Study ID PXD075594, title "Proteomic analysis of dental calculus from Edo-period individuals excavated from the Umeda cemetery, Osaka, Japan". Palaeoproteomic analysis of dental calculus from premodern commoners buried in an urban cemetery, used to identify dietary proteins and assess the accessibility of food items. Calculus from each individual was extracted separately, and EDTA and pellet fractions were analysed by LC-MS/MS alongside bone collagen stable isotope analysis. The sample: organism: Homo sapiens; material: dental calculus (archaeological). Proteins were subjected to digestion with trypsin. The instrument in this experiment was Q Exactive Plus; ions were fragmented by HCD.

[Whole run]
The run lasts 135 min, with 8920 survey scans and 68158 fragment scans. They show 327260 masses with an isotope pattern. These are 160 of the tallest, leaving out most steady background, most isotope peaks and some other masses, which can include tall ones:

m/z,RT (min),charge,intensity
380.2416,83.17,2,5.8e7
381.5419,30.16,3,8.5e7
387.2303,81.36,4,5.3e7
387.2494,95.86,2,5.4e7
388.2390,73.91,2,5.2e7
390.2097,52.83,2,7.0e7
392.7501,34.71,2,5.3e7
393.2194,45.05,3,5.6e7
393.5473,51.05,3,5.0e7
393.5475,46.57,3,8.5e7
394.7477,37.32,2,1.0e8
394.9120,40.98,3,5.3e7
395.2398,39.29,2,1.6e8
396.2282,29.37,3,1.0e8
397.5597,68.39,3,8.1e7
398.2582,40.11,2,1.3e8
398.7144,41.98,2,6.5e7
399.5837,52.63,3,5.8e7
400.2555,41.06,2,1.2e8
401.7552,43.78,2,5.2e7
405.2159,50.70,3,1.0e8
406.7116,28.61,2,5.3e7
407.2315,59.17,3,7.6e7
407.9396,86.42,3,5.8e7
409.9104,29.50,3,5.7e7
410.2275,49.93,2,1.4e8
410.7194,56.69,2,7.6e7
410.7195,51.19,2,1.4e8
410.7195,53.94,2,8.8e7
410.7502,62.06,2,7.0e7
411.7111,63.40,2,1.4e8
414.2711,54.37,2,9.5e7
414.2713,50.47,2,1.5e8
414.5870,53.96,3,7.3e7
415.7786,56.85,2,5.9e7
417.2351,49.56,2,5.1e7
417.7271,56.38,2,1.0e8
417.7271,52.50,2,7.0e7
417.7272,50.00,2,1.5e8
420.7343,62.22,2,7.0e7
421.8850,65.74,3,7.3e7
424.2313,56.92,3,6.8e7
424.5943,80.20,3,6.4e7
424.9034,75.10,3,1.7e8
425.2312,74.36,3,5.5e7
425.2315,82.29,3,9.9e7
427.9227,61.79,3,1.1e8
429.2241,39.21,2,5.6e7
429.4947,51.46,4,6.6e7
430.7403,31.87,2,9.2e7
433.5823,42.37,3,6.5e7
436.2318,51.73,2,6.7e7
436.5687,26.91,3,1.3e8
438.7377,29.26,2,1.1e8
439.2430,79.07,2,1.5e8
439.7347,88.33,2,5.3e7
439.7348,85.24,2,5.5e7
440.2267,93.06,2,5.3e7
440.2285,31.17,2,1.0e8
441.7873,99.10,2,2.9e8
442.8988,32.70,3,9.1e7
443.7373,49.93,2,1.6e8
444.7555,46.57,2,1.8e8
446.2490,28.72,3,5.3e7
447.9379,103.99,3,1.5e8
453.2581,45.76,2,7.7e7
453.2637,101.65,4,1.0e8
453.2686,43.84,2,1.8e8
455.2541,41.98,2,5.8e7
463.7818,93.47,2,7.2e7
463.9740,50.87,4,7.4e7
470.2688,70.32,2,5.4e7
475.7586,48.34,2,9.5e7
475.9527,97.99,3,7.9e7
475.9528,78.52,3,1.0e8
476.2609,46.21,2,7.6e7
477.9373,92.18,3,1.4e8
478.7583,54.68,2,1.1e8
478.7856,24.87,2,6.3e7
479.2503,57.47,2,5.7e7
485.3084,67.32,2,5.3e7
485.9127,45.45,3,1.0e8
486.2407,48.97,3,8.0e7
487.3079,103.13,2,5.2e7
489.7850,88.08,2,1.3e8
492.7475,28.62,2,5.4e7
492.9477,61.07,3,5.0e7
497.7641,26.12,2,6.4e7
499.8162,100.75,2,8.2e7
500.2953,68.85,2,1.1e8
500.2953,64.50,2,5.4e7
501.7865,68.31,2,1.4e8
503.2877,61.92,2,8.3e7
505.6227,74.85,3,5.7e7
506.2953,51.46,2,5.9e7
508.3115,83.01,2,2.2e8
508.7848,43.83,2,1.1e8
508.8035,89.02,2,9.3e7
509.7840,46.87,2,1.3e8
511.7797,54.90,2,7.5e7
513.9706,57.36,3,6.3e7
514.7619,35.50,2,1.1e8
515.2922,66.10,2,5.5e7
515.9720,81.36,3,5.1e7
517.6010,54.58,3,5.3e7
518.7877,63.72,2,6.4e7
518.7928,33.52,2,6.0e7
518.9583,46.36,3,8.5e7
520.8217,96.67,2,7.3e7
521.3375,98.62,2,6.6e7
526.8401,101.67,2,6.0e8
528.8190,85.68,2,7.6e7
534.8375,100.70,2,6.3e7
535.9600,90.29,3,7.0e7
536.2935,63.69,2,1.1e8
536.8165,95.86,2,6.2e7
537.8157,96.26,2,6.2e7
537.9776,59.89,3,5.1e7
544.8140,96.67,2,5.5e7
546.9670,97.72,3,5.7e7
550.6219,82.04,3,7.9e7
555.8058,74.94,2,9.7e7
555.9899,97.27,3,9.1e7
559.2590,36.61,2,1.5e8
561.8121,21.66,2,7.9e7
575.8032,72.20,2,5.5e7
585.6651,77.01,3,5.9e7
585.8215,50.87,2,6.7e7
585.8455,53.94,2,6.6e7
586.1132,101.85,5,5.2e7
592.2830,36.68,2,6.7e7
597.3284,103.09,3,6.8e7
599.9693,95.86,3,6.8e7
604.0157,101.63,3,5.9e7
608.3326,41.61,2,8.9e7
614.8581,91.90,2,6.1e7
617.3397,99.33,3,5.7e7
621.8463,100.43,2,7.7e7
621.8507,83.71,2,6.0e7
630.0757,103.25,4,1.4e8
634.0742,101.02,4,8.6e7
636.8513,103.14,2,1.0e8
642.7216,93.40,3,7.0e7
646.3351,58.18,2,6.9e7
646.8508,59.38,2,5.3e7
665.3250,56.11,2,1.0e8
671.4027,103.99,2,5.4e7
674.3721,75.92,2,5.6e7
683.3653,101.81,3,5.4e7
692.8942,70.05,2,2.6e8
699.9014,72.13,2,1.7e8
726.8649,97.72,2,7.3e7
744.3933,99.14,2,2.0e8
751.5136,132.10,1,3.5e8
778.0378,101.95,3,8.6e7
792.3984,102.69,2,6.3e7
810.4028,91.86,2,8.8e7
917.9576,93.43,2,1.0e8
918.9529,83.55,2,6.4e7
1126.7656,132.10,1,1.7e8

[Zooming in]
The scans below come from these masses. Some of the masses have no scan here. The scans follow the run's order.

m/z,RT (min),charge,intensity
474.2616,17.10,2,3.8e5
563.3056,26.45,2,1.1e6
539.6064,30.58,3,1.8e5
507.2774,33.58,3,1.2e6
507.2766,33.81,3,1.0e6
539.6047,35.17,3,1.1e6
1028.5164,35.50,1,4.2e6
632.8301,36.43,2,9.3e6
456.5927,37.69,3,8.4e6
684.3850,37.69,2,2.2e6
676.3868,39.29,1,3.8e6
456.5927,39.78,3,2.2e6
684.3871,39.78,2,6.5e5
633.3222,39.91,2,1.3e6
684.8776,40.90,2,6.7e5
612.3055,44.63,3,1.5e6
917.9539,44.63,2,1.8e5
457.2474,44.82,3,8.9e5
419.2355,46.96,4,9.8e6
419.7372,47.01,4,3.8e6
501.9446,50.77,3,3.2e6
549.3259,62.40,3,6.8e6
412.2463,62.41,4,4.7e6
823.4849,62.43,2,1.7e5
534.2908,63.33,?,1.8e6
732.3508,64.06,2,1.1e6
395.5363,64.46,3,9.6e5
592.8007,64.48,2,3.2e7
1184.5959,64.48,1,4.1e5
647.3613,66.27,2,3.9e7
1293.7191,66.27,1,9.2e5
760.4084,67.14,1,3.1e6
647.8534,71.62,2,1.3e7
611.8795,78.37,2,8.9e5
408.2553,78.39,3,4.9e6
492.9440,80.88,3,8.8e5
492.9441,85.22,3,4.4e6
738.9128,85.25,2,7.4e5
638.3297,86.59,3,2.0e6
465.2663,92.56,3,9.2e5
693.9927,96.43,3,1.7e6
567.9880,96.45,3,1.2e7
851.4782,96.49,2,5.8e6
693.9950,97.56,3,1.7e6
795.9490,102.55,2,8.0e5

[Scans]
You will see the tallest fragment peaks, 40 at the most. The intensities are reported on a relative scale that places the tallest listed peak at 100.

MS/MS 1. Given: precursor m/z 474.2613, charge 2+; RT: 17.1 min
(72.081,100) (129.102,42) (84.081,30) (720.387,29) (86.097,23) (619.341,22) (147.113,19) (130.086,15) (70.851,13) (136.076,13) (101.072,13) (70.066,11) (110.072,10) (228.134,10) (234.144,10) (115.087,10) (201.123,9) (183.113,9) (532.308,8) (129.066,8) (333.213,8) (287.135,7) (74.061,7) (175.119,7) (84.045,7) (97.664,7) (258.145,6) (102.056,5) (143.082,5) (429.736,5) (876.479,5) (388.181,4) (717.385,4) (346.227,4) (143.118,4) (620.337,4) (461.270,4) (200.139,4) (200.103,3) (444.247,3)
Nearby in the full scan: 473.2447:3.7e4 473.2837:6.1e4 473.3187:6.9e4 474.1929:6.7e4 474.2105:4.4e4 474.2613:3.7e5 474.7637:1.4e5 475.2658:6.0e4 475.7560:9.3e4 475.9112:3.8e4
Possible peptides: {"AGVTSAQVSK": "99%"}
Assigned peaks:
- 72.08: Imm-V
- 74.06: Imm-T
- 84.05: Imm-Q-NH3
- 84.08: Imm-K-NH3
- 101.07: a2
- 129.07: b2
- 129.10: y1-H2O
- 130.09: y1-NH3
- 147.11: y1
- 183.11: int(VT-H2O)
- 200.10: int(AQ)
- 200.14: a3
- 201.12: int(VT)
- 228.13: b3
- 234.14: y2
- 258.15: y5-NH3 2+
- 287.14: int(SAQ)
- 333.21: y3
- 388.18: int(TSAQ)
- 429.74: y9-H2O 2+
- 444.25: y4-NH3
- 461.27: y4
- 532.31: y5
- 619.34: y6
- 720.39: y7
- 876.48: y9

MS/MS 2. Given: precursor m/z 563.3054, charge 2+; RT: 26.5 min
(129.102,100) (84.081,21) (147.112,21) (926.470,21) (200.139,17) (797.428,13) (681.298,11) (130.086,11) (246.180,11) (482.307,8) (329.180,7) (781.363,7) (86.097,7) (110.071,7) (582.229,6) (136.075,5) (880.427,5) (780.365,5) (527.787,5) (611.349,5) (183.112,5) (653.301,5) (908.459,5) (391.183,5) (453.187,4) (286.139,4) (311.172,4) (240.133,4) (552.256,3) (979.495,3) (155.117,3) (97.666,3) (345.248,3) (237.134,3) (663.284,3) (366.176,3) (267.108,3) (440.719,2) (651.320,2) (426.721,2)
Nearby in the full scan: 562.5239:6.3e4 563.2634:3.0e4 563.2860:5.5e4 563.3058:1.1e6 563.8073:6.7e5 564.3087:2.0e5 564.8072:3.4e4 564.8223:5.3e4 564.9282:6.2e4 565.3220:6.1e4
Possible peptides: {"AKEWEHVVK": "99%"}
Assigned peaks:
- 84.08: Imm-K-NH3
- 110.07: Imm-H
- 129.10: y1-H2O
- 130.09: y1-NH3
- 147.11: y1
- 183.11: b2-NH3
- 200.14: b2
- 237.13: int(HV)
- 246.18: y2
- 267.11: int(EH)
- 311.17: b3-H2O
- 329.18: b3
- 345.25: y3
- 366.18: int(EHV)
- 391.18: b6 2+
- 440.72: b7 2+
- 453.19: int(WEH)
- 482.31: y4
- 527.79: y8 2+
- 552.26: int(WEHV)
- 582.23: int(EWEH)
- 611.35: y5
- 781.36: b6
- 797.43: y6
- 880.43: b7
- 908.46: y7-H2O
- 926.47: y7
- 979.50: b8

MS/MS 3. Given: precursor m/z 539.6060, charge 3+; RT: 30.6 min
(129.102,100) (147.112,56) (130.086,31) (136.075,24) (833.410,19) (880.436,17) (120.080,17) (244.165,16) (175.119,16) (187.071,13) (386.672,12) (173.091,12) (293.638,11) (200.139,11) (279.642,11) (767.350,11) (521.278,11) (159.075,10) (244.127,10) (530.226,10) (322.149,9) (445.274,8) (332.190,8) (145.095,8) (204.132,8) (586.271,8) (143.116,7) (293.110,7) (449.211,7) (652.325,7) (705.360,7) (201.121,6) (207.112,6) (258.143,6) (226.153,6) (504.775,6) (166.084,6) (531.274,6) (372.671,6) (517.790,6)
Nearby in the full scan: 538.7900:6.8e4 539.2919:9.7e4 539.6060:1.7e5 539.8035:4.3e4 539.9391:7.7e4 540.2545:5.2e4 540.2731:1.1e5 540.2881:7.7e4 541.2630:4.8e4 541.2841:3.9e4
Possible peptides: {"REYHGETDALINAK": "99%"}
Assigned peaks:
- 129.10: y1-H2O
- 130.09: y1-NH3
- 136.08: Imm-Y
- 147.11: y1
- 200.14: y2-H2O
- 201.12: y2-NH3
- 293.64: b4 2+
- 322.15: b5 2+
- 332.19: y3
- 386.67: b6 2+
- 445.27: y4
- 449.21: b3
- 530.23: b9 2+
- 586.27: b4

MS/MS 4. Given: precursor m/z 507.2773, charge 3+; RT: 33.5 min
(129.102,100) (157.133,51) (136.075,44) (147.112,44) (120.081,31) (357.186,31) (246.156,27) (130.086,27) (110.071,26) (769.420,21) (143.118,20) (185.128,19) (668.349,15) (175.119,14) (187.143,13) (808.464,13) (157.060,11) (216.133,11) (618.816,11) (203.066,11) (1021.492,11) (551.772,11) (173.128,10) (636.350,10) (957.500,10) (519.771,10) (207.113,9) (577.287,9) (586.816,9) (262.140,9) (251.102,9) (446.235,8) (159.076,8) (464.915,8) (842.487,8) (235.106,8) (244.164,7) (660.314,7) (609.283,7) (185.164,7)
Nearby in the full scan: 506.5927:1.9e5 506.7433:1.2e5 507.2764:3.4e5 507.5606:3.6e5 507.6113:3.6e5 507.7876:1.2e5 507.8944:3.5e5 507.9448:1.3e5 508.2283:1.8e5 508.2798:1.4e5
Possible peptides: {"AIVSKDEM(ox)VDRIK": "90%"}
Assigned peaks:
- 129.10: y1-H2O
- 130.09: y1-NH3
- 147.11: y1
- 157.13: a2
- 185.13: b2
- 586.82: y10-CH4SO 2+
- 618.82: y10 2+
- 636.35: y11-CH4SO 2+
- 668.35: y11 2+
- 957.50: y8-CH4SO
- 1021.49: y8

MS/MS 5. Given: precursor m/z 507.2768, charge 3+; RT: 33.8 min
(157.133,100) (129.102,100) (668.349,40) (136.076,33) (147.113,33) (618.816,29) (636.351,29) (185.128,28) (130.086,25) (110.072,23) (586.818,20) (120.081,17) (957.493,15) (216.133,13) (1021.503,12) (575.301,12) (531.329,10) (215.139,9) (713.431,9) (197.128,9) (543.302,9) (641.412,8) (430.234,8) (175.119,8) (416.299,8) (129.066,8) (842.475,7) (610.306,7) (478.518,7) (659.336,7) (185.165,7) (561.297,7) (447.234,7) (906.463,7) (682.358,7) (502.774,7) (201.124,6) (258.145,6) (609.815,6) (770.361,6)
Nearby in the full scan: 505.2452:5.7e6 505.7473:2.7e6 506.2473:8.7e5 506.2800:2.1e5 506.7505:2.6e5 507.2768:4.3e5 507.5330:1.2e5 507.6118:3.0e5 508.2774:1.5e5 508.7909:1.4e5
Same precursor as scan 4 and at about the same time. Shared peaks include that scan's b2, y1, y8, y10 2+ and y11 2+.
Possible peptides: {"AIVSKDEM(ox)VDRIK": "99%"}
Assigned peaks:
- 129.10: y1-H2O
- 130.09: y1-NH3
- 147.11: y1
- 157.13: a2
- 185.13: b2
- 216.13: int(SK)
- 416.30: y3
- 531.33: y4
- 543.30: y9-CH4SO 2+
- 575.30: y9 2+
- 586.82: y10-CH4SO 2+
- 609.82: y10-H2O 2+
- 610.31: y10-NH3 2+
- 618.82: y10 2+
- 636.35: y11-CH4SO 2+
- 668.35: y11 2+
- 713.43: y6-CH4SO
- 842.48: y7-CH4SO
- 906.46: y7
- 1021.50: y8

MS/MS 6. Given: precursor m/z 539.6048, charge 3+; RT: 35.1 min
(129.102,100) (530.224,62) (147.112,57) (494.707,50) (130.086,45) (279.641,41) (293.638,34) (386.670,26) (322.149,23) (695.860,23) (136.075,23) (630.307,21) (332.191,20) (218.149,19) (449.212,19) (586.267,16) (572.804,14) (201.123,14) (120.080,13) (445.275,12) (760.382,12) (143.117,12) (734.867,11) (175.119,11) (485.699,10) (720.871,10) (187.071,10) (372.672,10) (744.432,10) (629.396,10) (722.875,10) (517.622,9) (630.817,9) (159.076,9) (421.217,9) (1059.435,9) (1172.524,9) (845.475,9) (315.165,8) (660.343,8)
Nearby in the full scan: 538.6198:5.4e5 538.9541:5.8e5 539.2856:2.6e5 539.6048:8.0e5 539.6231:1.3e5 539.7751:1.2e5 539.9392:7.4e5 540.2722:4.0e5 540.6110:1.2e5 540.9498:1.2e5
The same precursor as scan 3, but 5 min later. Shared peaks include that scan's b4, b4 2+, b5 2+, b6 2+, b9 2+, y1, y3 and y4.
Possible peptides: {"REYHGETDALINAK": "99%"}
Assigned peaks:
- 129.10: y1-H2O
- 130.09: y1-NH3
- 136.08: Imm-Y
- 147.11: y1
- 159.08: int(GE-CO)
- 187.07: int(GE)
- 201.12: y2-NH3
- 218.15: y2
- 293.64: b4 2+
- 315.17: y3-NH3
- 322.15: b5 2+
- 332.19: y3
- 386.67: b6 2+
- 421.22: a3
- 445.28: y4
- 449.21: b3
- 485.70: b8-H2O 2+
- 494.71: b8 2+
- 530.22: b9 2+
- 586.27: b4
- 629.40: y6
- 845.48: y8
- 1059.44: b9
- 1172.52: b10

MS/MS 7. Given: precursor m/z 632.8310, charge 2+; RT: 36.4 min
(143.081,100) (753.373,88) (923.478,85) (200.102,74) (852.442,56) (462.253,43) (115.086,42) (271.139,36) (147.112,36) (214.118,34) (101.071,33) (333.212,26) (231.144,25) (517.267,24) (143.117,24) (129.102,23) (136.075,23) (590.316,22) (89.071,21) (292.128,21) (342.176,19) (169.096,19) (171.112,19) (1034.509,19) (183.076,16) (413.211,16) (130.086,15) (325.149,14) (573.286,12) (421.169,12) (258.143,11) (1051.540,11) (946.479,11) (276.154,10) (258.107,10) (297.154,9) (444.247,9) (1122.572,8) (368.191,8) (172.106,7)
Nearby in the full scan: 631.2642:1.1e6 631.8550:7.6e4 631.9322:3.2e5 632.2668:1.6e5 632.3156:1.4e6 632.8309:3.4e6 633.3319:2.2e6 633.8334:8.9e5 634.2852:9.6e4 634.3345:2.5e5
Possible peptides: {"AAAQAVYQESVK": "99%"}
Assigned peaks:
- 101.07: Imm-Q
- 115.09: a2
- 129.10: y1-H2O
- 130.09: y1-NH3
- 136.08: Imm-Y
- 143.08: b2
- 143.12: int(AV-CO)
- 147.11: y1
- 171.11: int(AV)
- 172.11: int(AQ-CO)
- 200.10: int(AQ)
- 214.12: b3
- 258.11: int(QE)
- 271.14: int(AAQ)
- 292.13: int(YQ)
- 325.15: b4-NH3
- 333.21: y3
- 342.18: b4
- 413.21: b5
- 421.17: int(YQE)
- 444.25: y4-H2O
- 462.25: y4
- 517.27: y9-H2O 2+
- 573.29: y5-NH3
- 590.32: y5
- 753.37: y6
- 852.44: y7
- 923.48: y8
- 1034.51: y9-NH3
- 1051.54: y9
- 1122.57: y10

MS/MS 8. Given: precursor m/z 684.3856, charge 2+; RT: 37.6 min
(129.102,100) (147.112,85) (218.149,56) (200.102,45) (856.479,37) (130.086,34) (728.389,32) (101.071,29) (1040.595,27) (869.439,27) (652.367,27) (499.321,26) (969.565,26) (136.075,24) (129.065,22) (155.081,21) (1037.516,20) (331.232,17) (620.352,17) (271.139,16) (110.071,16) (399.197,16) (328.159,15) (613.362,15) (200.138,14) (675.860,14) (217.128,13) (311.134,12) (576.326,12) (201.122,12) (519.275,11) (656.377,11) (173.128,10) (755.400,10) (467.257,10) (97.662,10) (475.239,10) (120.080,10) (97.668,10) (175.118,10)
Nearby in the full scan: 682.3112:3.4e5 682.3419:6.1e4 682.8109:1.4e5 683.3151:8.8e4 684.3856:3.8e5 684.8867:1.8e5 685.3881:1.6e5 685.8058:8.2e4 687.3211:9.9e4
Possible peptides: {"GAAQALKDNPALAK": "99%"}
Assigned peaks:
- 101.07: a2
- 129.07: b2
- 129.10: y1-H2O
- 130.09: y1-NH3
- 147.11: y1
- 200.10: b3
- 200.14: y2-H2O
- 201.12: y2-NH3
- 218.15: y2
- 271.14: int(AAQ)
- 311.13: b4-NH3
- 328.16: b4
- 331.23: y3
- 399.20: b5
- 475.24: b10-NH3 2+
- 499.32: y5
- 576.33: y11-NH3 2+
- 613.36: y6
- 620.35: y12 2+
- 728.39: y7
- 755.40: b8
- 856.48: y8
- 869.44: b9
- 969.57: y9
- 1040.60: y10

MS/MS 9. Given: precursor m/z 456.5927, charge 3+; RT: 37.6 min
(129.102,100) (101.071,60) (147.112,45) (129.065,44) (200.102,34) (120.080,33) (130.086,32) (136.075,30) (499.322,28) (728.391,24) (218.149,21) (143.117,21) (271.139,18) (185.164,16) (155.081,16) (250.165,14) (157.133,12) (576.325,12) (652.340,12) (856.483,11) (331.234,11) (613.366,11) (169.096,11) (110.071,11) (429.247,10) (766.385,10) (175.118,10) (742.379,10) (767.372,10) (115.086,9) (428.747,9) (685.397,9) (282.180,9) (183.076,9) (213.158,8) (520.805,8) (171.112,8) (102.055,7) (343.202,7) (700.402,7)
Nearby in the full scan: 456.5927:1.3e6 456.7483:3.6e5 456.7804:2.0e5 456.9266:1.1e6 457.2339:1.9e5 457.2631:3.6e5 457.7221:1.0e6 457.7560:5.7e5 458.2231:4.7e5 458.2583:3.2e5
Same neutral mass as scan 8, in a different charge state and at about the same time. Recurring here: that scan's b3, y1, y2, y3, y5, y6, y7 and y8.
Possible peptides: {"GAAQALKDNPALAK": "99%"}
Assigned peaks:
- 101.07: a2
- 129.07: b2
- 129.10: y1-H2O
- 130.09: y1-NH3
- 147.11: y1
- 169.10: int(PA)
- 200.10: b3
- 218.15: y2
- 250.17: y5 2+
- 271.14: int(AAQ)
- 282.18: int(PAL)
- 331.23: y3
- 428.75: y8 2+
- 499.32: y5
- 520.81: y10 2+
- 576.33: y11-NH3 2+
- 613.37: y6
- 728.39: y7
- 856.48: y8

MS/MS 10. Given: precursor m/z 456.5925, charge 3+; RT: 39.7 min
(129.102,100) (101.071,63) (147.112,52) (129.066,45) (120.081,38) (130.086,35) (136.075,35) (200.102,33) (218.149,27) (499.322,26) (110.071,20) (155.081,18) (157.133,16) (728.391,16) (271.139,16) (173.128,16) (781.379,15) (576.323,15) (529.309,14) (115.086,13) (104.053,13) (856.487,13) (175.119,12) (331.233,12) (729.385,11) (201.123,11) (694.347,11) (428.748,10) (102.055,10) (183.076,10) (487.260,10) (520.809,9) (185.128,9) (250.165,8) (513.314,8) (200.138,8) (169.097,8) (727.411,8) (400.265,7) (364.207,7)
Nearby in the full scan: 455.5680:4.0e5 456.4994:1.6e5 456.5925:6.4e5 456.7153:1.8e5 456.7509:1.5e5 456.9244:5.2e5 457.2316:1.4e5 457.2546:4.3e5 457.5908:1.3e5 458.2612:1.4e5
The same precursor as scan 9, but 2 min later. The peaks in common include scan 9's y2, y3, y5, y5 2+, y7, y8, y8 2+ and y10 2+.
Possible peptides: {"GAAQALKDNPALAK": "99%"}
Assigned peaks:
- 101.07: a2
- 129.07: b2
- 129.10: y1-H2O
- 130.09: y1-NH3
- 147.11: y1
- 157.13: int(AL-CO)
- 169.10: int(PA)
- 185.13: int(AL)
- 200.10: b3
- 200.14: y2-H2O
- 201.12: y2-NH3
- 218.15: y2
- 250.17: y5 2+
- 271.14: int(AAQ)
- 331.23: y3
- 428.75: y8 2+
- 499.32: y5
- 520.81: y10 2+
- 576.32: y11-NH3 2+
- 728.39: y7
- 856.49: y8

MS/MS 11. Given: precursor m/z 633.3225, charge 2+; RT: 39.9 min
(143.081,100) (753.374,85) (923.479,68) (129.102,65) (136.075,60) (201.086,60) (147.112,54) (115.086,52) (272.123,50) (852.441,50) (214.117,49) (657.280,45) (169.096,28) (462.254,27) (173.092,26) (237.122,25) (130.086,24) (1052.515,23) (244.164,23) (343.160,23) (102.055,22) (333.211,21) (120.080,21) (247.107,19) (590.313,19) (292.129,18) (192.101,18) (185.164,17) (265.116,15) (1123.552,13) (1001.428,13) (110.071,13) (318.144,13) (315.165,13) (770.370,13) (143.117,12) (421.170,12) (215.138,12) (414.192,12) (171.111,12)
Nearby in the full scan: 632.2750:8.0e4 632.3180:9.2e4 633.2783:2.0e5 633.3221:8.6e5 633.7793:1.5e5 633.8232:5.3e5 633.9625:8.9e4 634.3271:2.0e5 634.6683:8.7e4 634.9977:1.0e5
Relative to scan 7, the neutral mass is about 0.98 Da heavier. Recurring here: scan 7's b3, y1, y3, y4, y5, y6, y7 and y8. Shifted by that mass: that scan's b4 to 343.16, b5 to 414.19, y9 to 1052.52, y10 to 1123.55.
Possible peptides: {"AAAQ(deam)AVYQESVK": "99%"}
Assigned peaks:
- 102.06: Imm-E
- 115.09: a2
- 129.10: y1-H2O
- 130.09: y1-NH3
- 136.08: Imm-Y
- 143.08: b2
- 143.12: int(AV-CO)
- 147.11: y1
- 171.11: int(AV)
- 173.09: int(AQ(deam)-CO)
- 201.09: int(AQ(deam))
- 214.12: b3
- 272.12: int(AAQ(deam))
- 292.13: int(YQ)
- 315.17: a4
- 333.21: y3
- 343.16: b4
- 414.19: b5
- 421.17: int(YQE)
- 462.25: y4
- 590.31: y5
- 753.37: y6
- 852.44: y7
- 923.48: y8
- 1052.52: y9
- 1123.55: y10

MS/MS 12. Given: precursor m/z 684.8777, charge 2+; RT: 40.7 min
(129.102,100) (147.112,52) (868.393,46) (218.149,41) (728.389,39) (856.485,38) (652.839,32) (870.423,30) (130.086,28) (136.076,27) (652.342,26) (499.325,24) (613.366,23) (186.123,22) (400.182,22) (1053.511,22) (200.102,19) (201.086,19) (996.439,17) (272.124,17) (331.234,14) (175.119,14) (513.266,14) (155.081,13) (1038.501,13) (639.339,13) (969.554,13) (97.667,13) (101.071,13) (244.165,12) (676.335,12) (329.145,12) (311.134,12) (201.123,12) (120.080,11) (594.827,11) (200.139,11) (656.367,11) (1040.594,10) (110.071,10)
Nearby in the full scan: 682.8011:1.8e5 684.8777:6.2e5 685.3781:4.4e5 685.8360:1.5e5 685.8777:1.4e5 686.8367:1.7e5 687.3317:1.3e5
Compared with scan 8, the neutral mass is about 0.98 Da heavier. Recurring here: scan 8's y2, y3, y5, y6, y7, y8, y9 and y10. Shifted by that mass: that scan's b4 to 329.15, b5 to 400.18, b9 to 870.42.
Possible peptides: {"GAAQ(deam)ALKDNPALAK": "95%"}
Assigned peaks:
- 101.07: a2
- 129.10: y1-H2O
- 130.09: y1-NH3
- 147.11: y1
- 200.10: b3
- 200.14: y2-H2O
- 201.09: int(AQ(deam))
- 201.12: y2-NH3
- 218.15: y2
- 272.12: int(AAQ(deam))
- 311.13: b4-H2O
- 329.15: b4
- 331.23: y3
- 400.18: b5
- 499.33: y5
- 513.27: b6
- 613.37: y6
- 656.37: y13 2+
- 728.39: y7
- 856.49: y8
- 870.42: b9
- 969.55: y9
- 1038.50: b11
- 1040.59: y10

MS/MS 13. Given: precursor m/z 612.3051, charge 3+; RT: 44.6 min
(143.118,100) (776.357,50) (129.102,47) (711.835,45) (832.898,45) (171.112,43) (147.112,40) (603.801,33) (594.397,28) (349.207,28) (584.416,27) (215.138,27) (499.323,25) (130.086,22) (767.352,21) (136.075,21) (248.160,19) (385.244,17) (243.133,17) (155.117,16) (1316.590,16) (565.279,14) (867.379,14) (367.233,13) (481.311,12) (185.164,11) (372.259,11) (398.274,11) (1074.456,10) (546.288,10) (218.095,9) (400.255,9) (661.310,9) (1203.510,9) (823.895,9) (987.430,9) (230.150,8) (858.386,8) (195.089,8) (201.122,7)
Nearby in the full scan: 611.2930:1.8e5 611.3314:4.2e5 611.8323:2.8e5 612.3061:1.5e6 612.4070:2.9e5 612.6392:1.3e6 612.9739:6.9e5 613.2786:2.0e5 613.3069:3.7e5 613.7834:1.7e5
Possible peptides: {"AVIETDDREQITDTTK": "99%"}
Assigned peaks:
- 129.10: y1-H2O
- 130.09: y1-NH3
- 143.12: a2
- 147.11: y1
- 171.11: b2
- 215.14: int(IT)
- 230.15: y2-H2O
- 243.13: int(IE)
- 248.16: y2
- 349.21: y3
- 546.29: y9 2+
- 565.28: y5
- 603.80: y10 2+
- 661.31: y11 2+
- 711.84: y12 2+
- 767.35: y13-H2O 2+
- 776.36: y13 2+
- 823.90: y14-H2O 2+
- 832.90: y14 2+

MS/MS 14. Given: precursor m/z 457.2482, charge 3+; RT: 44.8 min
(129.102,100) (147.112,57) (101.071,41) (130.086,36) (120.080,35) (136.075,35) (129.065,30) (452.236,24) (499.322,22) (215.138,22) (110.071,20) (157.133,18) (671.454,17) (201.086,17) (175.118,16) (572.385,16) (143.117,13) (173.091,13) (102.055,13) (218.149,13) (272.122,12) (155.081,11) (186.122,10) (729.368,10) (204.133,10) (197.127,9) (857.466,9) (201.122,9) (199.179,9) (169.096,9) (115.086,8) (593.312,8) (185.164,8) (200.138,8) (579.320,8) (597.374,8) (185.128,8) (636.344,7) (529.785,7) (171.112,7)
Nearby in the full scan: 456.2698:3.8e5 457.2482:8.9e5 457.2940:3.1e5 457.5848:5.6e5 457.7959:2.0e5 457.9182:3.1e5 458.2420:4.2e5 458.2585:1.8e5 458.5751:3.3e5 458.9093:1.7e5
Against scan 12, the neutral mass is about 0.98 Da heavier. The peaks in common include that scan's y1, y2 and y5. Moved by the same mass: that scan's y7 to 729.37, y8 to 857.47.
Possible peptides: {"GAAQ(deam)ALKDN(deam)PALAK": "65%"}
Assigned peaks:
- 101.07: a2
- 129.07: b2
- 129.10: y1-H2O
- 130.09: y1-NH3
- 147.11: y1
- 200.14: y2-H2O
- 201.12: y2-NH3
- 218.15: y2
- 272.12: int(AAQ(deam))
- 499.32: y5
- 729.37: y7
- 857.47: y8

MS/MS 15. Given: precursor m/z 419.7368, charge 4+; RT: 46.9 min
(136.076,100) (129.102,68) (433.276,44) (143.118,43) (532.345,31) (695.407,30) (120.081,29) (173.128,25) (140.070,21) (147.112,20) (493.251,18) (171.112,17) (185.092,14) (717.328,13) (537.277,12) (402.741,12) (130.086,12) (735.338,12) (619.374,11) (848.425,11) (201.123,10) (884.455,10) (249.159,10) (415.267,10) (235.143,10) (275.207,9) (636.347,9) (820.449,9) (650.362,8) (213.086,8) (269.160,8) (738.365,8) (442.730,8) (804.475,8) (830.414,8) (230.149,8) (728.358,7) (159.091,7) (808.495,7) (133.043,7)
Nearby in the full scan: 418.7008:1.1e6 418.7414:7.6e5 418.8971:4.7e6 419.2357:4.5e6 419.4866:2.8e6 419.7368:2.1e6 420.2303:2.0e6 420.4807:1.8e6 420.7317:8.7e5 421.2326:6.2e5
Possible peptides: {"ETVAHGGTILYVGTKK with an M+2 precursor": "90%"}
Assigned peaks:
- 129.10: y1-H2O
- 130.09: y1-NH3
- 136.08: Imm-Y
- 143.12: int(VA-CO)
- 147.11: y1
- 171.11: int(VA)
- 173.13: int(TV-CO)
- 201.12: int(TV)
- 213.09: b2-H2O
- 230.15: int(TK)
- 275.21: y2
- 415.27: y4-H2O
- 433.28: y4
- 532.35: y5
- 695.41: y6
- 735.34: b8-H2O
- 808.50: y7
- 848.43: b9-H2O

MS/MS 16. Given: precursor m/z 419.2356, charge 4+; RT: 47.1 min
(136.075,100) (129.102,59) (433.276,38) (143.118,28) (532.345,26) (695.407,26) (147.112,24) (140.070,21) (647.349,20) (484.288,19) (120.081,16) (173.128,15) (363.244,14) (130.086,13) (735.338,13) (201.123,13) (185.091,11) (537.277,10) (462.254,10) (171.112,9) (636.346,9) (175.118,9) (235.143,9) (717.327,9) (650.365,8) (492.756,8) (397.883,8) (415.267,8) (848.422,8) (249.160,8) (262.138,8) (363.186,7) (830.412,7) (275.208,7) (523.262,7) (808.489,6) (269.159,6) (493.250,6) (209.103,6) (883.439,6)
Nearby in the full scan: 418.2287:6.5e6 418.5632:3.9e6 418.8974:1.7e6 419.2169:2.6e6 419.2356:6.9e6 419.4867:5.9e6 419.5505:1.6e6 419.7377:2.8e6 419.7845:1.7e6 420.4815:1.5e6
Possible peptides: {"ETVAHGGTILYVGTKK": "90%"}
Assigned peaks:
- 129.10: y1-H2O
- 130.09: y1-NH3
- 136.08: Imm-Y
- 143.12: int(VA-CO)
- 147.11: y1
- 171.11: int(VA)
- 173.13: int(TV-CO)
- 201.12: int(TV)
- 209.10: int(AH)
- 275.21: y2
- 415.27: y4-H2O
- 433.28: y4
- 532.35: y5
- 695.41: y6
- 735.34: b8-H2O
- 808.49: y7
- 848.42: b9-H2O

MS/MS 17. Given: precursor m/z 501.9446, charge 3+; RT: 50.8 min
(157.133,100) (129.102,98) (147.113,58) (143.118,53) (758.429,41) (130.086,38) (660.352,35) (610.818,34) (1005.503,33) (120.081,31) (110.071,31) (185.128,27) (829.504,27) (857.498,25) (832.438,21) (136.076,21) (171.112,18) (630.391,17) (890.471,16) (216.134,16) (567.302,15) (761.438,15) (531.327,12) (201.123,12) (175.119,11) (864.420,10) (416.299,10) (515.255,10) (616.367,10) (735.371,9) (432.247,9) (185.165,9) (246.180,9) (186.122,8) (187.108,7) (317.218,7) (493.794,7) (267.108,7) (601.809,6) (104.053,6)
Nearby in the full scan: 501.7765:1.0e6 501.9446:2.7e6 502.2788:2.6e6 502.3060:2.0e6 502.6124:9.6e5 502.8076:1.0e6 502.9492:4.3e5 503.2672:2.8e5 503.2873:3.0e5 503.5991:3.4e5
Compared with scan 5, this peptide measures about 16.00 Da lighter. The peaks in common include that scan's b2, y1, y3 and y4. Shifted by that mass, divided by the ion's charge: that scan's y7 to 890.47, y8 to 1005.50, y9 2+ to 567.30, y10 2+ to 610.82, y11 2+ to 660.35.
Possible peptides: {"AIVSKDEMVDRIK": "99%"}
Assigned peaks:
- 104.05: Imm-M
- 129.10: y1-H2O
- 130.09: y1-NH3
- 147.11: y1
- 157.13: a2
- 185.13: b2
- 187.11: int(VS)
- 216.13: int(SK)
- 416.30: y3
- 531.33: y4
- 567.30: y9 2+
- 601.81: y10-H2O 2+
- 610.82: y10 2+
- 630.39: y5
- 660.35: y11 2+
- 761.44: y6
- 890.47: y7
- 1005.50: y8

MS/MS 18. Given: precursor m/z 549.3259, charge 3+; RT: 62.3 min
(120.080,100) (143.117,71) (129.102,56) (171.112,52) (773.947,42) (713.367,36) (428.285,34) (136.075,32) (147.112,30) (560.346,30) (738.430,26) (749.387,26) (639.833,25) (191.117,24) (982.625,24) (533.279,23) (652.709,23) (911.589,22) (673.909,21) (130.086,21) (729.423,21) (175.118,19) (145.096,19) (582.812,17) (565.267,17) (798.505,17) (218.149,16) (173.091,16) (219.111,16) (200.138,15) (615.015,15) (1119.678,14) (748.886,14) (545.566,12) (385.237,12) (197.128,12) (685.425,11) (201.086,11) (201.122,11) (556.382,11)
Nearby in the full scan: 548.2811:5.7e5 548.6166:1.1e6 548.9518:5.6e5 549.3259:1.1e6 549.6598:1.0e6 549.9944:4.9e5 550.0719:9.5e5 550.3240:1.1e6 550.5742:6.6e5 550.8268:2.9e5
Possible peptides: {"VAEAGVHALIEKPLAK": "99%"}
Assigned peaks:
- 129.10: y1-H2O
- 130.09: y1-NH3
- 143.12: a2
- 147.11: y1
- 171.11: b2
- 173.09: int(AE-CO)
- 200.14: y2-H2O
- 201.09: int(AE)
- 201.12: y2-NH3
- 218.15: y2
- 428.29: y4
- 556.38: y5
- 560.35: y10 2+
- 673.91: y13 2+
- 685.43: y6
- 729.42: y14-H2O 2+
- 738.43: y14 2+
- 773.95: y15 2+
- 798.51: y7
- 911.59: y8
- 982.63: y9
- 1119.68: y10

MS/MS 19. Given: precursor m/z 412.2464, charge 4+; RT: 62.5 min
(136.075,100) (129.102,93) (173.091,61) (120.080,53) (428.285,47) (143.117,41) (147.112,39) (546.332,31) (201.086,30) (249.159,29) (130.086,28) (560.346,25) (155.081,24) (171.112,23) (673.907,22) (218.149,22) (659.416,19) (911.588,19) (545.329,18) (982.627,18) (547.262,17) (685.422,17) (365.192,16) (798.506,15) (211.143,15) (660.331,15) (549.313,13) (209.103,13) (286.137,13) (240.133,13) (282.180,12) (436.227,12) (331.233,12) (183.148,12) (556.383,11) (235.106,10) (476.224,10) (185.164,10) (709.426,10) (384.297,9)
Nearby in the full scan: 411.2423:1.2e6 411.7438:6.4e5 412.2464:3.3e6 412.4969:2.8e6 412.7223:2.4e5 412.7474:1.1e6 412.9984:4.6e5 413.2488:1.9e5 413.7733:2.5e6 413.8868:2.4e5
Same neutral mass as scan 18, in a different charge state and at about the same time. Shared peaks include that scan's y4, y5, y6, y7, y8, y9, y10 2+ and y13 2+.
Possible peptides: {"VAEAGVHALIEKPLAK": "99%"}
Assigned peaks:
- 129.10: y1-H2O
- 130.09: y1-NH3
- 143.12: a2
- 147.11: y1
- 171.11: b2
- 218.15: y2
- 282.18: int(PLA)
- 331.23: y3
- 365.19: int(AGVH)
- 428.29: y4
- 556.38: y5
- 560.35: y10 2+
- 673.91: y13 2+
- 685.42: y6
- 798.51: y7
- 911.59: y8
- 982.63: y9

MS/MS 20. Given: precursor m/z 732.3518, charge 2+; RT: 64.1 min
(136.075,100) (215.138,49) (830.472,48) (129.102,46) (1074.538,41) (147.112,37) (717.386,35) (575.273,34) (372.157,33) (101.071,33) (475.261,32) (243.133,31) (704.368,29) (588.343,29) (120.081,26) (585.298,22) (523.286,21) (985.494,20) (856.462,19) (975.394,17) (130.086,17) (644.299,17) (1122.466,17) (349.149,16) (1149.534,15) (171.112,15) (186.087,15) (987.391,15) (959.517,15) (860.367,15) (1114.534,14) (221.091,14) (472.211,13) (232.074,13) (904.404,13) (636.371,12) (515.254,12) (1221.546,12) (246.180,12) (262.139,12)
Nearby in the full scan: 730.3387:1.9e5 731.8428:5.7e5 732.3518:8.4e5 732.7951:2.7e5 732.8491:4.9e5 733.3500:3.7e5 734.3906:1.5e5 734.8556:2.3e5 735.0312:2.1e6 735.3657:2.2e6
Possible peptides: {"EIM(ox)DELEIAQTR": "90%"}
Assigned peaks:
- 101.07: Imm-Q
- 215.14: a2
- 243.13: b2
- 372.16: b3-H2O
- 475.26: y4
- 588.34: y5
- 717.39: y6
- 830.47: y7
- 959.52: y8
- 1074.54: y9

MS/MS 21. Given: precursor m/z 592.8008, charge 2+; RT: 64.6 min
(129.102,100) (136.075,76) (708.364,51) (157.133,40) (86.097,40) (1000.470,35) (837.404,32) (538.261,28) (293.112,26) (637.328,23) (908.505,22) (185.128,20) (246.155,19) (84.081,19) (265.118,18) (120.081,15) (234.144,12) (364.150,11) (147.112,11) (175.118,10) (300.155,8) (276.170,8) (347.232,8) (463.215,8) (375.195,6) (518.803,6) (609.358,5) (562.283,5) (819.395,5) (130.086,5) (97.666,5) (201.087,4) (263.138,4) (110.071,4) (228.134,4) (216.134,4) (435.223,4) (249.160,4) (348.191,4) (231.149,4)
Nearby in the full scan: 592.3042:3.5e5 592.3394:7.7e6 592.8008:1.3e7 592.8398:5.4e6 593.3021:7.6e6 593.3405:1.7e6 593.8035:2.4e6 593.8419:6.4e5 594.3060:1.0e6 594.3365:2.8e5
Possible peptides: {"ALYEAVYEAR": "99%"}
Assigned peaks:
- 86.10: Imm-L/I
- 136.08: Imm-Y
- 157.13: a2
- 175.12: y1
- 185.13: b2
- 201.09: int(EA)
- 246.16: y2
- 263.14: int(VY)
- 265.12: int(YE-CO)
- 293.11: int(YE)
- 300.16: int(EAV)
- 348.19: b3
- 364.15: int(YEA)
- 375.20: y3
- 463.22: int(YEAV)
- 538.26: y4
- 637.33: y5
- 708.36: y6
- 819.40: y7-H2O
- 837.40: y7
- 1000.47: y8

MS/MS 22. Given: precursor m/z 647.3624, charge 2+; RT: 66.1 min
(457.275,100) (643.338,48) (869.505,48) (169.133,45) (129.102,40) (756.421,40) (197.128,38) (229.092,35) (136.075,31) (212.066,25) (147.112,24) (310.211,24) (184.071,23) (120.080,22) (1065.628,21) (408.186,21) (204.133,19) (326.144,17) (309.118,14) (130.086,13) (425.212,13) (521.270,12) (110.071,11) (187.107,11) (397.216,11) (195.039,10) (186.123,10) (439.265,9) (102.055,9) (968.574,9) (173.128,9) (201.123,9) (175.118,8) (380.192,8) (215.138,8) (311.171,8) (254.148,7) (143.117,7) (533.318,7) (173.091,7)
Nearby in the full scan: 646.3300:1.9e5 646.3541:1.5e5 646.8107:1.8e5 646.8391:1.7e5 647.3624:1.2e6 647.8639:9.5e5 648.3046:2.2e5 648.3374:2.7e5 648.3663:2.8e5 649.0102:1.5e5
Possible peptides: {"NNPVLIGEPGVGK": "99%"}
Assigned peaks:
- 102.06: Imm-E
- 129.10: y1-H2O
- 130.09: y1-NH3
- 147.11: y1
- 169.13: int(PV-CO)
- 186.12: y2-H2O
- 187.11: y2-NH3
- 197.13: int(PV)
- 204.13: y2
- 212.07: b2-NH3
- 229.09: b2
- 254.15: int(PGV)
- 309.12: b3-NH3
- 310.21: int(PVL)
- 311.17: int(NPV)
- 326.14: b3
- 397.22: a4
- 408.19: b4-NH3
- 425.21: b4
- 457.28: y5
- 521.27: b5-NH3
- 533.32: y11 2+
- 643.34: y7
- 756.42: y8
- 869.51: y9
- 968.57: y10
- 1065.63: y11

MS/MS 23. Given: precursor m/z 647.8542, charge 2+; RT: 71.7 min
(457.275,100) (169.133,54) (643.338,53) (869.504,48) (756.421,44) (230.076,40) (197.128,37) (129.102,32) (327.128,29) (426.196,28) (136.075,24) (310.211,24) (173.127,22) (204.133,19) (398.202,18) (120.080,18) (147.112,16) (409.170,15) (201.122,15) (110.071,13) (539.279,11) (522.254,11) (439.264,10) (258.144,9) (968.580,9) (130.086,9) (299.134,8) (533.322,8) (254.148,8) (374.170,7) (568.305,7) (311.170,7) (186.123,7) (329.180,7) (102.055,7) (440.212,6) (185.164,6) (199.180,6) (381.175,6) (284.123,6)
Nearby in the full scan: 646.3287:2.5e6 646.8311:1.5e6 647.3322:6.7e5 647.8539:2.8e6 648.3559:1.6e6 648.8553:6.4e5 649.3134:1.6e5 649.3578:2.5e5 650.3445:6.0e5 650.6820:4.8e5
Against scan 22, the neutral mass is about 0.98 Da heavier. Shared peaks include scan 22's y1, y2, y5, y7, y8, y9, y10 and y11 2+. Moved by the same mass: scan 22's b2 to 230.08, b3 to 327.13, b4 to 426.20.
Possible peptides: {"NN(deam)PVLIGEPGVGK": "80%", "N(deam)NPVLIGEPGVGK": "20%"}
Localization is not certain.
Assigned peaks for the leading candidate:
- 102.06: Imm-E
- 129.10: y1-H2O
- 130.09: y1-NH3
- 147.11: y1
- 169.13: int(PV-CO)
- 186.12: y2-H2O
- 197.13: int(PV)
- 204.13: y2
- 230.08: b2
- 254.15: int(PGV)
- 284.12: int(GEP)
- 299.13: a3
- 310.21: int(PVL)
- 311.17: int(PGVG)
- 327.13: b3
- 398.20: a4
- 409.17: b4-NH3
- 426.20: b4
- 457.28: y5
- 522.25: b5-NH3
- 533.32: y11 2+
- 539.28: b5
- 568.31: y6-H2O
- 643.34: y7
- 756.42: y8
- 869.50: y9
- 968.58: y10

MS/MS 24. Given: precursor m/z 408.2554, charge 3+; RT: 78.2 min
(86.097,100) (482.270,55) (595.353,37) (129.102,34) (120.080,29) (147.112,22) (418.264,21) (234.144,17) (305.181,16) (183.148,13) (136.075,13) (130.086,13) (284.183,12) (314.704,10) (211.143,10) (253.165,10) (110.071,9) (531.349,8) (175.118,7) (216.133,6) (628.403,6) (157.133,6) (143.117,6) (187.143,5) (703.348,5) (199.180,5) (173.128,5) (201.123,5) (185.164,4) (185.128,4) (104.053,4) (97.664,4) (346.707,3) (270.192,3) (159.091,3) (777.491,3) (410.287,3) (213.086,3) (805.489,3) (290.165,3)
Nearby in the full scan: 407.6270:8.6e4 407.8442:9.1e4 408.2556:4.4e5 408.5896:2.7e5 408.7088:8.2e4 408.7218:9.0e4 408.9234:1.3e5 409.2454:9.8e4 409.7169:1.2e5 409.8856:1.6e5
Possible peptides: {"LRPDLPIIASK": "99%"}
Assigned peaks:
- 86.10: Imm-L/I
- 129.10: y1-H2O
- 130.09: y1-NH3
- 147.11: y1
- 157.13: int(IA-CO)
- 175.12: b3-H2O 2+
- 183.15: int(LP-CO)
- 185.13: int(IA)
- 201.12: y4-NH3 2+
- 211.14: int(LP)
- 213.09: int(PD)
- 216.13: y2-H2O
- 234.14: y2
- 253.17: b2-NH3
- 270.19: b2
- 305.18: y3
- 314.70: y6 2+
- 346.71: b6 2+
- 418.26: y4
- 482.27: b4
- 531.35: y5
- 595.35: b5
- 628.40: y6
- 777.49: a7
- 805.49: b7

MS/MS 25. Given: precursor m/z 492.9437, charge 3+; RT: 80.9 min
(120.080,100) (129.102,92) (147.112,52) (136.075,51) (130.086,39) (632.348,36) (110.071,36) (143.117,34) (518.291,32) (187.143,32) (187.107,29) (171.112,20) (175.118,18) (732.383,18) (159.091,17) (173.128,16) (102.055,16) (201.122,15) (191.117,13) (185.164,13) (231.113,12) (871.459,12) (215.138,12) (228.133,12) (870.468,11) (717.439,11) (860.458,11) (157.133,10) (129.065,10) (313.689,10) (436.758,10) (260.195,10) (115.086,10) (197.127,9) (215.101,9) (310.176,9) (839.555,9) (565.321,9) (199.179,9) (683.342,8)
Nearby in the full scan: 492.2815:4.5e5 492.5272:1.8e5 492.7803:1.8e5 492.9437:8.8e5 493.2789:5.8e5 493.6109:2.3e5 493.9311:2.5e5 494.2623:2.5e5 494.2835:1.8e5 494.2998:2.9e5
Possible peptides: {"TRIGFGIDVGGSGIK": "90%"}
Assigned peaks:
- 120.08: Imm-F
- 129.10: y1-H2O
- 130.09: y1-NH3
- 147.11: y1
- 260.20: y2
- 518.29: y6
- 632.35: b6
- 732.38: y8
- 860.46: b8

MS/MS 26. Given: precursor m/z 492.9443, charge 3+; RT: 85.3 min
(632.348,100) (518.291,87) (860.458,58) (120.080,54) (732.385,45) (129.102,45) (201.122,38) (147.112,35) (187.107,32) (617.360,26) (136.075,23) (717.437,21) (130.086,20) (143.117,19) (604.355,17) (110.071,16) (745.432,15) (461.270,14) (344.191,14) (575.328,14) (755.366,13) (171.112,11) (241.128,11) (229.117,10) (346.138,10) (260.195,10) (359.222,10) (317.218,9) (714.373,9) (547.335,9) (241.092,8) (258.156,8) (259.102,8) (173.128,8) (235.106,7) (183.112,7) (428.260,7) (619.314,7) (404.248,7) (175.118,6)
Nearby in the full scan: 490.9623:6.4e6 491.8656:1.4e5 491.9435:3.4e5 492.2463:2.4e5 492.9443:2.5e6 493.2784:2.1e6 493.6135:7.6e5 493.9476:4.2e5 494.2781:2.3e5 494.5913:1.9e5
Same precursor as scan 25, but 4 min later. The peaks in common include scan 25's b6, b8, y1, y2, y6 and y8.
Possible peptides: {"TRIGFGIDVGGSGIK": "99%"}
Assigned peaks:
- 120.08: Imm-F
- 129.10: y1-H2O
- 130.09: y1-NH3
- 143.12: int(IG-CO)
- 147.11: y1
- 171.11: int(IG)
- 201.12: int(ID-CO)
- 229.12: int(ID)
- 241.13: b2-NH3
- 258.16: b2
- 259.10: int(GGSG)
- 260.20: y2
- 317.22: y3
- 404.25: y4
- 428.26: b4
- 461.27: y5
- 518.29: y6
- 547.34: a5
- 575.33: b5
- 604.36: a6
- 617.36: y7
- 632.35: b6
- 714.37: y8-H2O
- 717.44: a7
- 732.39: y8
- 745.43: b7
- 860.46: b8

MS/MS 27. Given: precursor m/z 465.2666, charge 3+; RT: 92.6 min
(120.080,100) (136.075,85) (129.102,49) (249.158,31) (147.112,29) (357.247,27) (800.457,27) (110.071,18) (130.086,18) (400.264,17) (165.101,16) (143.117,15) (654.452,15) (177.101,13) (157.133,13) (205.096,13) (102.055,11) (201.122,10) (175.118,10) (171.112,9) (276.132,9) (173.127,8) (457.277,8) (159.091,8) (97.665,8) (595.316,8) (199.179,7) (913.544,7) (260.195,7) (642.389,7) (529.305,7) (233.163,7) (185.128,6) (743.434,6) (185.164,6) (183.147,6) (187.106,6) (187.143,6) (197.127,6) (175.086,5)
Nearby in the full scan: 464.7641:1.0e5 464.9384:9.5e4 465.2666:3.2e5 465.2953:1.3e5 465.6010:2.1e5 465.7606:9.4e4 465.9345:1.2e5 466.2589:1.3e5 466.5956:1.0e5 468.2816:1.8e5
Possible peptides: {"YIGFLGTLEPRK": "99%"}
Assigned peaks:
- 102.06: Imm-E
- 120.08: Imm-F
- 129.10: y1-H2O
- 130.09: y1-NH3
- 136.08: Imm-Y
- 143.12: int(IG-CO)
- 147.11: y1
- 171.11: int(IG)
- 177.10: int(GF-CO)
- 205.10: int(GF)
- 249.16: a2
- 400.26: y3
- 457.28: y8 2+
- 529.31: y4
- 642.39: y5
- 743.43: y6
- 800.46: y7
- 913.54: y8

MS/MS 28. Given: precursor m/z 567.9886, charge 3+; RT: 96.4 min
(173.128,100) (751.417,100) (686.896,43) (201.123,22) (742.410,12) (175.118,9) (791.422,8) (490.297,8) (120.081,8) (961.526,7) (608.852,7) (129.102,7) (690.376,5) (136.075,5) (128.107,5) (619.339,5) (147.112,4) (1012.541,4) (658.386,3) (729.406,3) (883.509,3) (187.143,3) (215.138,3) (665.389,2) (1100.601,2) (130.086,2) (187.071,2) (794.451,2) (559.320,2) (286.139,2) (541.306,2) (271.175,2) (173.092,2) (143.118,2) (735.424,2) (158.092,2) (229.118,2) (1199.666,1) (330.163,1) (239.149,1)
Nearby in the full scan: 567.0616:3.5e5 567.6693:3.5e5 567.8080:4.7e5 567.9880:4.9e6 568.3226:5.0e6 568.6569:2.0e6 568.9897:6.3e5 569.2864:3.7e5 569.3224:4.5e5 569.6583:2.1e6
Possible peptides: {"SIEGVVRGITAETTLR": "99%"}
Assigned peaks:
- 158.09: y1-NH3
- 173.09: int(TA)
- 173.13: a2
- 175.12: y1
- 187.07: int(EG)
- 187.14: int(IT-CO)
- 201.12: b2
- 215.14: int(IT)
- 271.18: y2-NH3
- 286.14: int(EGV)
- 330.16: b3
- 490.30: y4
- 559.32: y10 2+
- 608.85: y11 2+
- 619.34: y5
- 658.39: y12 2+
- 686.90: y13 2+
- 690.38: y6
- 742.41: y14-H2O 2+
- 751.42: y14 2+
- 791.42: y7
- 961.53: y9
- 1100.60: y10-NH3
- 1199.67: y11-NH3

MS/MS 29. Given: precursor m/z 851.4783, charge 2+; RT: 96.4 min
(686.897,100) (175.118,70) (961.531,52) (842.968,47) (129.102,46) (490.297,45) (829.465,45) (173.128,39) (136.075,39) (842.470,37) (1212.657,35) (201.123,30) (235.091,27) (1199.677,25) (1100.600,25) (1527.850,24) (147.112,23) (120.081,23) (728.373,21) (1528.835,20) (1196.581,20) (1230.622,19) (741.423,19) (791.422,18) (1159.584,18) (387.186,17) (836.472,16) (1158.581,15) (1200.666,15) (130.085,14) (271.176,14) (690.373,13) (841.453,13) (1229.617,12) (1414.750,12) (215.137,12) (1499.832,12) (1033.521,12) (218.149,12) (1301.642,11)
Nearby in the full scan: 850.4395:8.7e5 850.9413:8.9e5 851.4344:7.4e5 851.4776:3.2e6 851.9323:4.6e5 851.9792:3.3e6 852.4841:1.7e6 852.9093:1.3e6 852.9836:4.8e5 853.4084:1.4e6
Same neutral mass as scan 28, in a different charge state and at about the same time. The peaks in common include that scan's b2, y1, y4, y6, y7, y9 and y13 2+.
Possible peptides: {"SIEGVVRGITAETTLR": "99%"}
Assigned peaks:
- 173.13: a2
- 175.12: y1
- 201.12: b2
- 215.14: int(IT)
- 271.18: y2-NH3
- 387.19: b4
- 490.30: y4
- 686.90: y13 2+
- 690.37: y6
- 741.42: b7
- 791.42: y7
- 842.47: parent-H2O 2+
- 842.97: parent-NH3 2+
- 961.53: y9
- 1100.60: y10-NH3
- 1199.68: y11-NH3
- 1212.66: b12
- 1414.75: b14

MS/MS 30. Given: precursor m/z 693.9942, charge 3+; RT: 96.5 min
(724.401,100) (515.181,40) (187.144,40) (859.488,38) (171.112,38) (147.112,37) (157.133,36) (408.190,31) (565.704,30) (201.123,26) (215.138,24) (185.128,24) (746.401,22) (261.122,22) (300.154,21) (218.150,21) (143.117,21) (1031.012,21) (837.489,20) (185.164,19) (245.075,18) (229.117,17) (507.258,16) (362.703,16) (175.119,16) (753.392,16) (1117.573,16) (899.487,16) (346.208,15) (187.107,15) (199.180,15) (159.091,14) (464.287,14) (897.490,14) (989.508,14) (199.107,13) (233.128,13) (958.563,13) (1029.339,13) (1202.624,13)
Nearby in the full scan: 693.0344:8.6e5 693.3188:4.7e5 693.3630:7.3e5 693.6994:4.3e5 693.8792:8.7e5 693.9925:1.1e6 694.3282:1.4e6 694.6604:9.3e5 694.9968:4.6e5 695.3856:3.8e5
Possible peptides: {"TPDSTHDM(ox)GGDIIPYFVAK": "90%"}
Assigned peaks:
- 147.11: y1
- 171.11: a2
- 199.11: b2
- 201.12: y2-NH3
- 218.15: y2
- 362.70: y6 2+
- 408.19: int(PYF)
- 464.29: y4
- 507.26: int(PYFV)
- 565.70: b11 2+
- 724.40: y6
- 837.49: y7
Further peaks fit a co-eluting peptide: ALDEVLETAVAAGK/2 at m/z 693.88, with b2 185.13, b3 300.15, y4 346.21, y8 746.40, y9 859.49, y12 1202.62

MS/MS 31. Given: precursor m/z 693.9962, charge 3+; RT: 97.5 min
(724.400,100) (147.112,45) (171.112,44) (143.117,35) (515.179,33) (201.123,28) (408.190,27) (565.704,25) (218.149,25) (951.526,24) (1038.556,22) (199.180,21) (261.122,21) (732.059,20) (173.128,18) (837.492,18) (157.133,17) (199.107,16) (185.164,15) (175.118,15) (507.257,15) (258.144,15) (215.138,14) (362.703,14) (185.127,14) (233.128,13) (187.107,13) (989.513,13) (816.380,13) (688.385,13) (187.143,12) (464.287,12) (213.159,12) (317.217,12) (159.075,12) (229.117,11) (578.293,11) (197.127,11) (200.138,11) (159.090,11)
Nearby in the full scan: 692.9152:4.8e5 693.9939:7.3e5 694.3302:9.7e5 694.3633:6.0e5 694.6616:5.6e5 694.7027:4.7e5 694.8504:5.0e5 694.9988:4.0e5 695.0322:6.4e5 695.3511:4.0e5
The same precursor as scan 30. Recurring here: scan 30's b2, b11 2+, y1, y2, y4, y6 and y6 2+.
Possible peptides: {"TPDSTHDM(ox)GGDIIPYFVAK": "90%"}
Assigned peaks:
- 147.11: y1
- 171.11: a2
- 199.11: b2
- 200.14: y2-H2O
- 201.12: y2-NH3
- 218.15: y2
- 229.12: int(DI)
- 233.13: int(PY-CO)
- 261.12: int(PY)
- 317.22: y3
- 362.70: y6 2+
- 408.19: int(PYF)
- 464.29: y4
- 507.26: int(PYFV)
- 565.70: b11 2+
- 578.29: int(PYFVA)
- 724.40: y6

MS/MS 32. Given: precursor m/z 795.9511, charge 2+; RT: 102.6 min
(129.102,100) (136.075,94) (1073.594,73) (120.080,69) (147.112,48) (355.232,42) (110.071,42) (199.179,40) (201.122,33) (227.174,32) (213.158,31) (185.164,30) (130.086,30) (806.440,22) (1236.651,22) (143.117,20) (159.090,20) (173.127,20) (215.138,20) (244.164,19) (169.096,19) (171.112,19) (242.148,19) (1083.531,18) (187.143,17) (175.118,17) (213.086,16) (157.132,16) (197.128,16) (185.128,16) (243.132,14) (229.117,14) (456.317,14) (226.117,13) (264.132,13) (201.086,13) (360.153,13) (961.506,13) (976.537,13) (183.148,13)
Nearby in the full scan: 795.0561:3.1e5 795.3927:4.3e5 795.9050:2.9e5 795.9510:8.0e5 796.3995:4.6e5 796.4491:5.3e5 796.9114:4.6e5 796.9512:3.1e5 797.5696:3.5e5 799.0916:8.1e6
Possible peptides: {"ILQYPAVFLSSQPK": "85%"}
Assigned peaks:
- 120.08: Imm-F
- 129.10: y1-H2O
- 130.09: y1-NH3
- 136.08: Imm-Y
- 143.12: int(AV-CO)
- 147.11: y1
- 169.10: int(PA)
- 171.11: int(AV)
- 173.13: int(LS-CO)
- 199.18: a2
- 201.12: int(LS)
- 226.12: int(QP)
- 227.17: b2
- 242.15: int(LQ)
- 244.16: y2
- 355.23: b3
- 806.44: y7
- 976.54: y9
- 1073.59: y10
- 1236.65: y11

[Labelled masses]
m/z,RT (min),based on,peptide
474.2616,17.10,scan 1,AGVTSAQVSK
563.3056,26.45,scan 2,AKEWEHVVK
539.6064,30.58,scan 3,REYHGETDALINAK
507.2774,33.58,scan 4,AIVSKDEM(ox)VDRIK
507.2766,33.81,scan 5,AIVSKDEM(ox)VDRIK
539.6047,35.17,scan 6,REYHGETDALINAK
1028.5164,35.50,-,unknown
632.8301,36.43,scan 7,AAAQAVYQESVK
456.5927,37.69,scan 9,GAAQALKDNPALAK
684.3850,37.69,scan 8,GAAQALKDNPALAK
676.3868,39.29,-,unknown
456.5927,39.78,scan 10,GAAQALKDNPALAK
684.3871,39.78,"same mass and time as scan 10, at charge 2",GAAQALKDNPALAK
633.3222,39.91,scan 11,AAAQ(deam)AVYQESVK
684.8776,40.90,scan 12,GAAQ(deam)ALKDNPALAK
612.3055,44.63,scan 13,AVIETDDREQITDTTK
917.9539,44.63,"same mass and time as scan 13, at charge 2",AVIETDDREQITDTTK
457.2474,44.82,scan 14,GAAQ(deam)ALKDN(deam)PALAK (uncertain)
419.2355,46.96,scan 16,ETVAHGGTILYVGTKK
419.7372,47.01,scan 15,ETVAHGGTILYVGTKK with an M+2 precursor
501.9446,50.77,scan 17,AIVSKDEMVDRIK
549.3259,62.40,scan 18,VAEAGVHALIEKPLAK
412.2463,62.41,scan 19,VAEAGVHALIEKPLAK
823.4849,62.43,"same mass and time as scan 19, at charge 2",VAEAGVHALIEKPLAK
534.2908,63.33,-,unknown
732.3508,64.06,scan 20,EIM(ox)DELEIAQTR
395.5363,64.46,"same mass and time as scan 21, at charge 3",ALYEAVYEAR
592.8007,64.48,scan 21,ALYEAVYEAR
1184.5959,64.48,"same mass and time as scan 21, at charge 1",ALYEAVYEAR
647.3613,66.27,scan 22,NNPVLIGEPGVGK
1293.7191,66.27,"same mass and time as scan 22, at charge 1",NNPVLIGEPGVGK
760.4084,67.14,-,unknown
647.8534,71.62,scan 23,NN(deam)PVLIGEPGVGK (site uncertain)
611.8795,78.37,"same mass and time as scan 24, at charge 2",LRPDLPIIASK
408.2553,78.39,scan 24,LRPDLPIIASK
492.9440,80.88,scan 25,TRIGFGIDVGGSGIK
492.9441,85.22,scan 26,TRIGFGIDVGGSGIK
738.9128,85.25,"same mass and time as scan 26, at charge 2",TRIGFGIDVGGSGIK
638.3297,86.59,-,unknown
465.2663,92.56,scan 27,YIGFLGTLEPRK
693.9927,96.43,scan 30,TPDSTHDM(ox)GGDIIPYFVAK
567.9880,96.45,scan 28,SIEGVVRGITAETTLR
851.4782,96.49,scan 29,SIEGVVRGITAETTLR
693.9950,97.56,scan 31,TPDSTHDM(ox)GGDIIPYFVAK
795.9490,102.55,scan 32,ILQYPAVFLSSQPK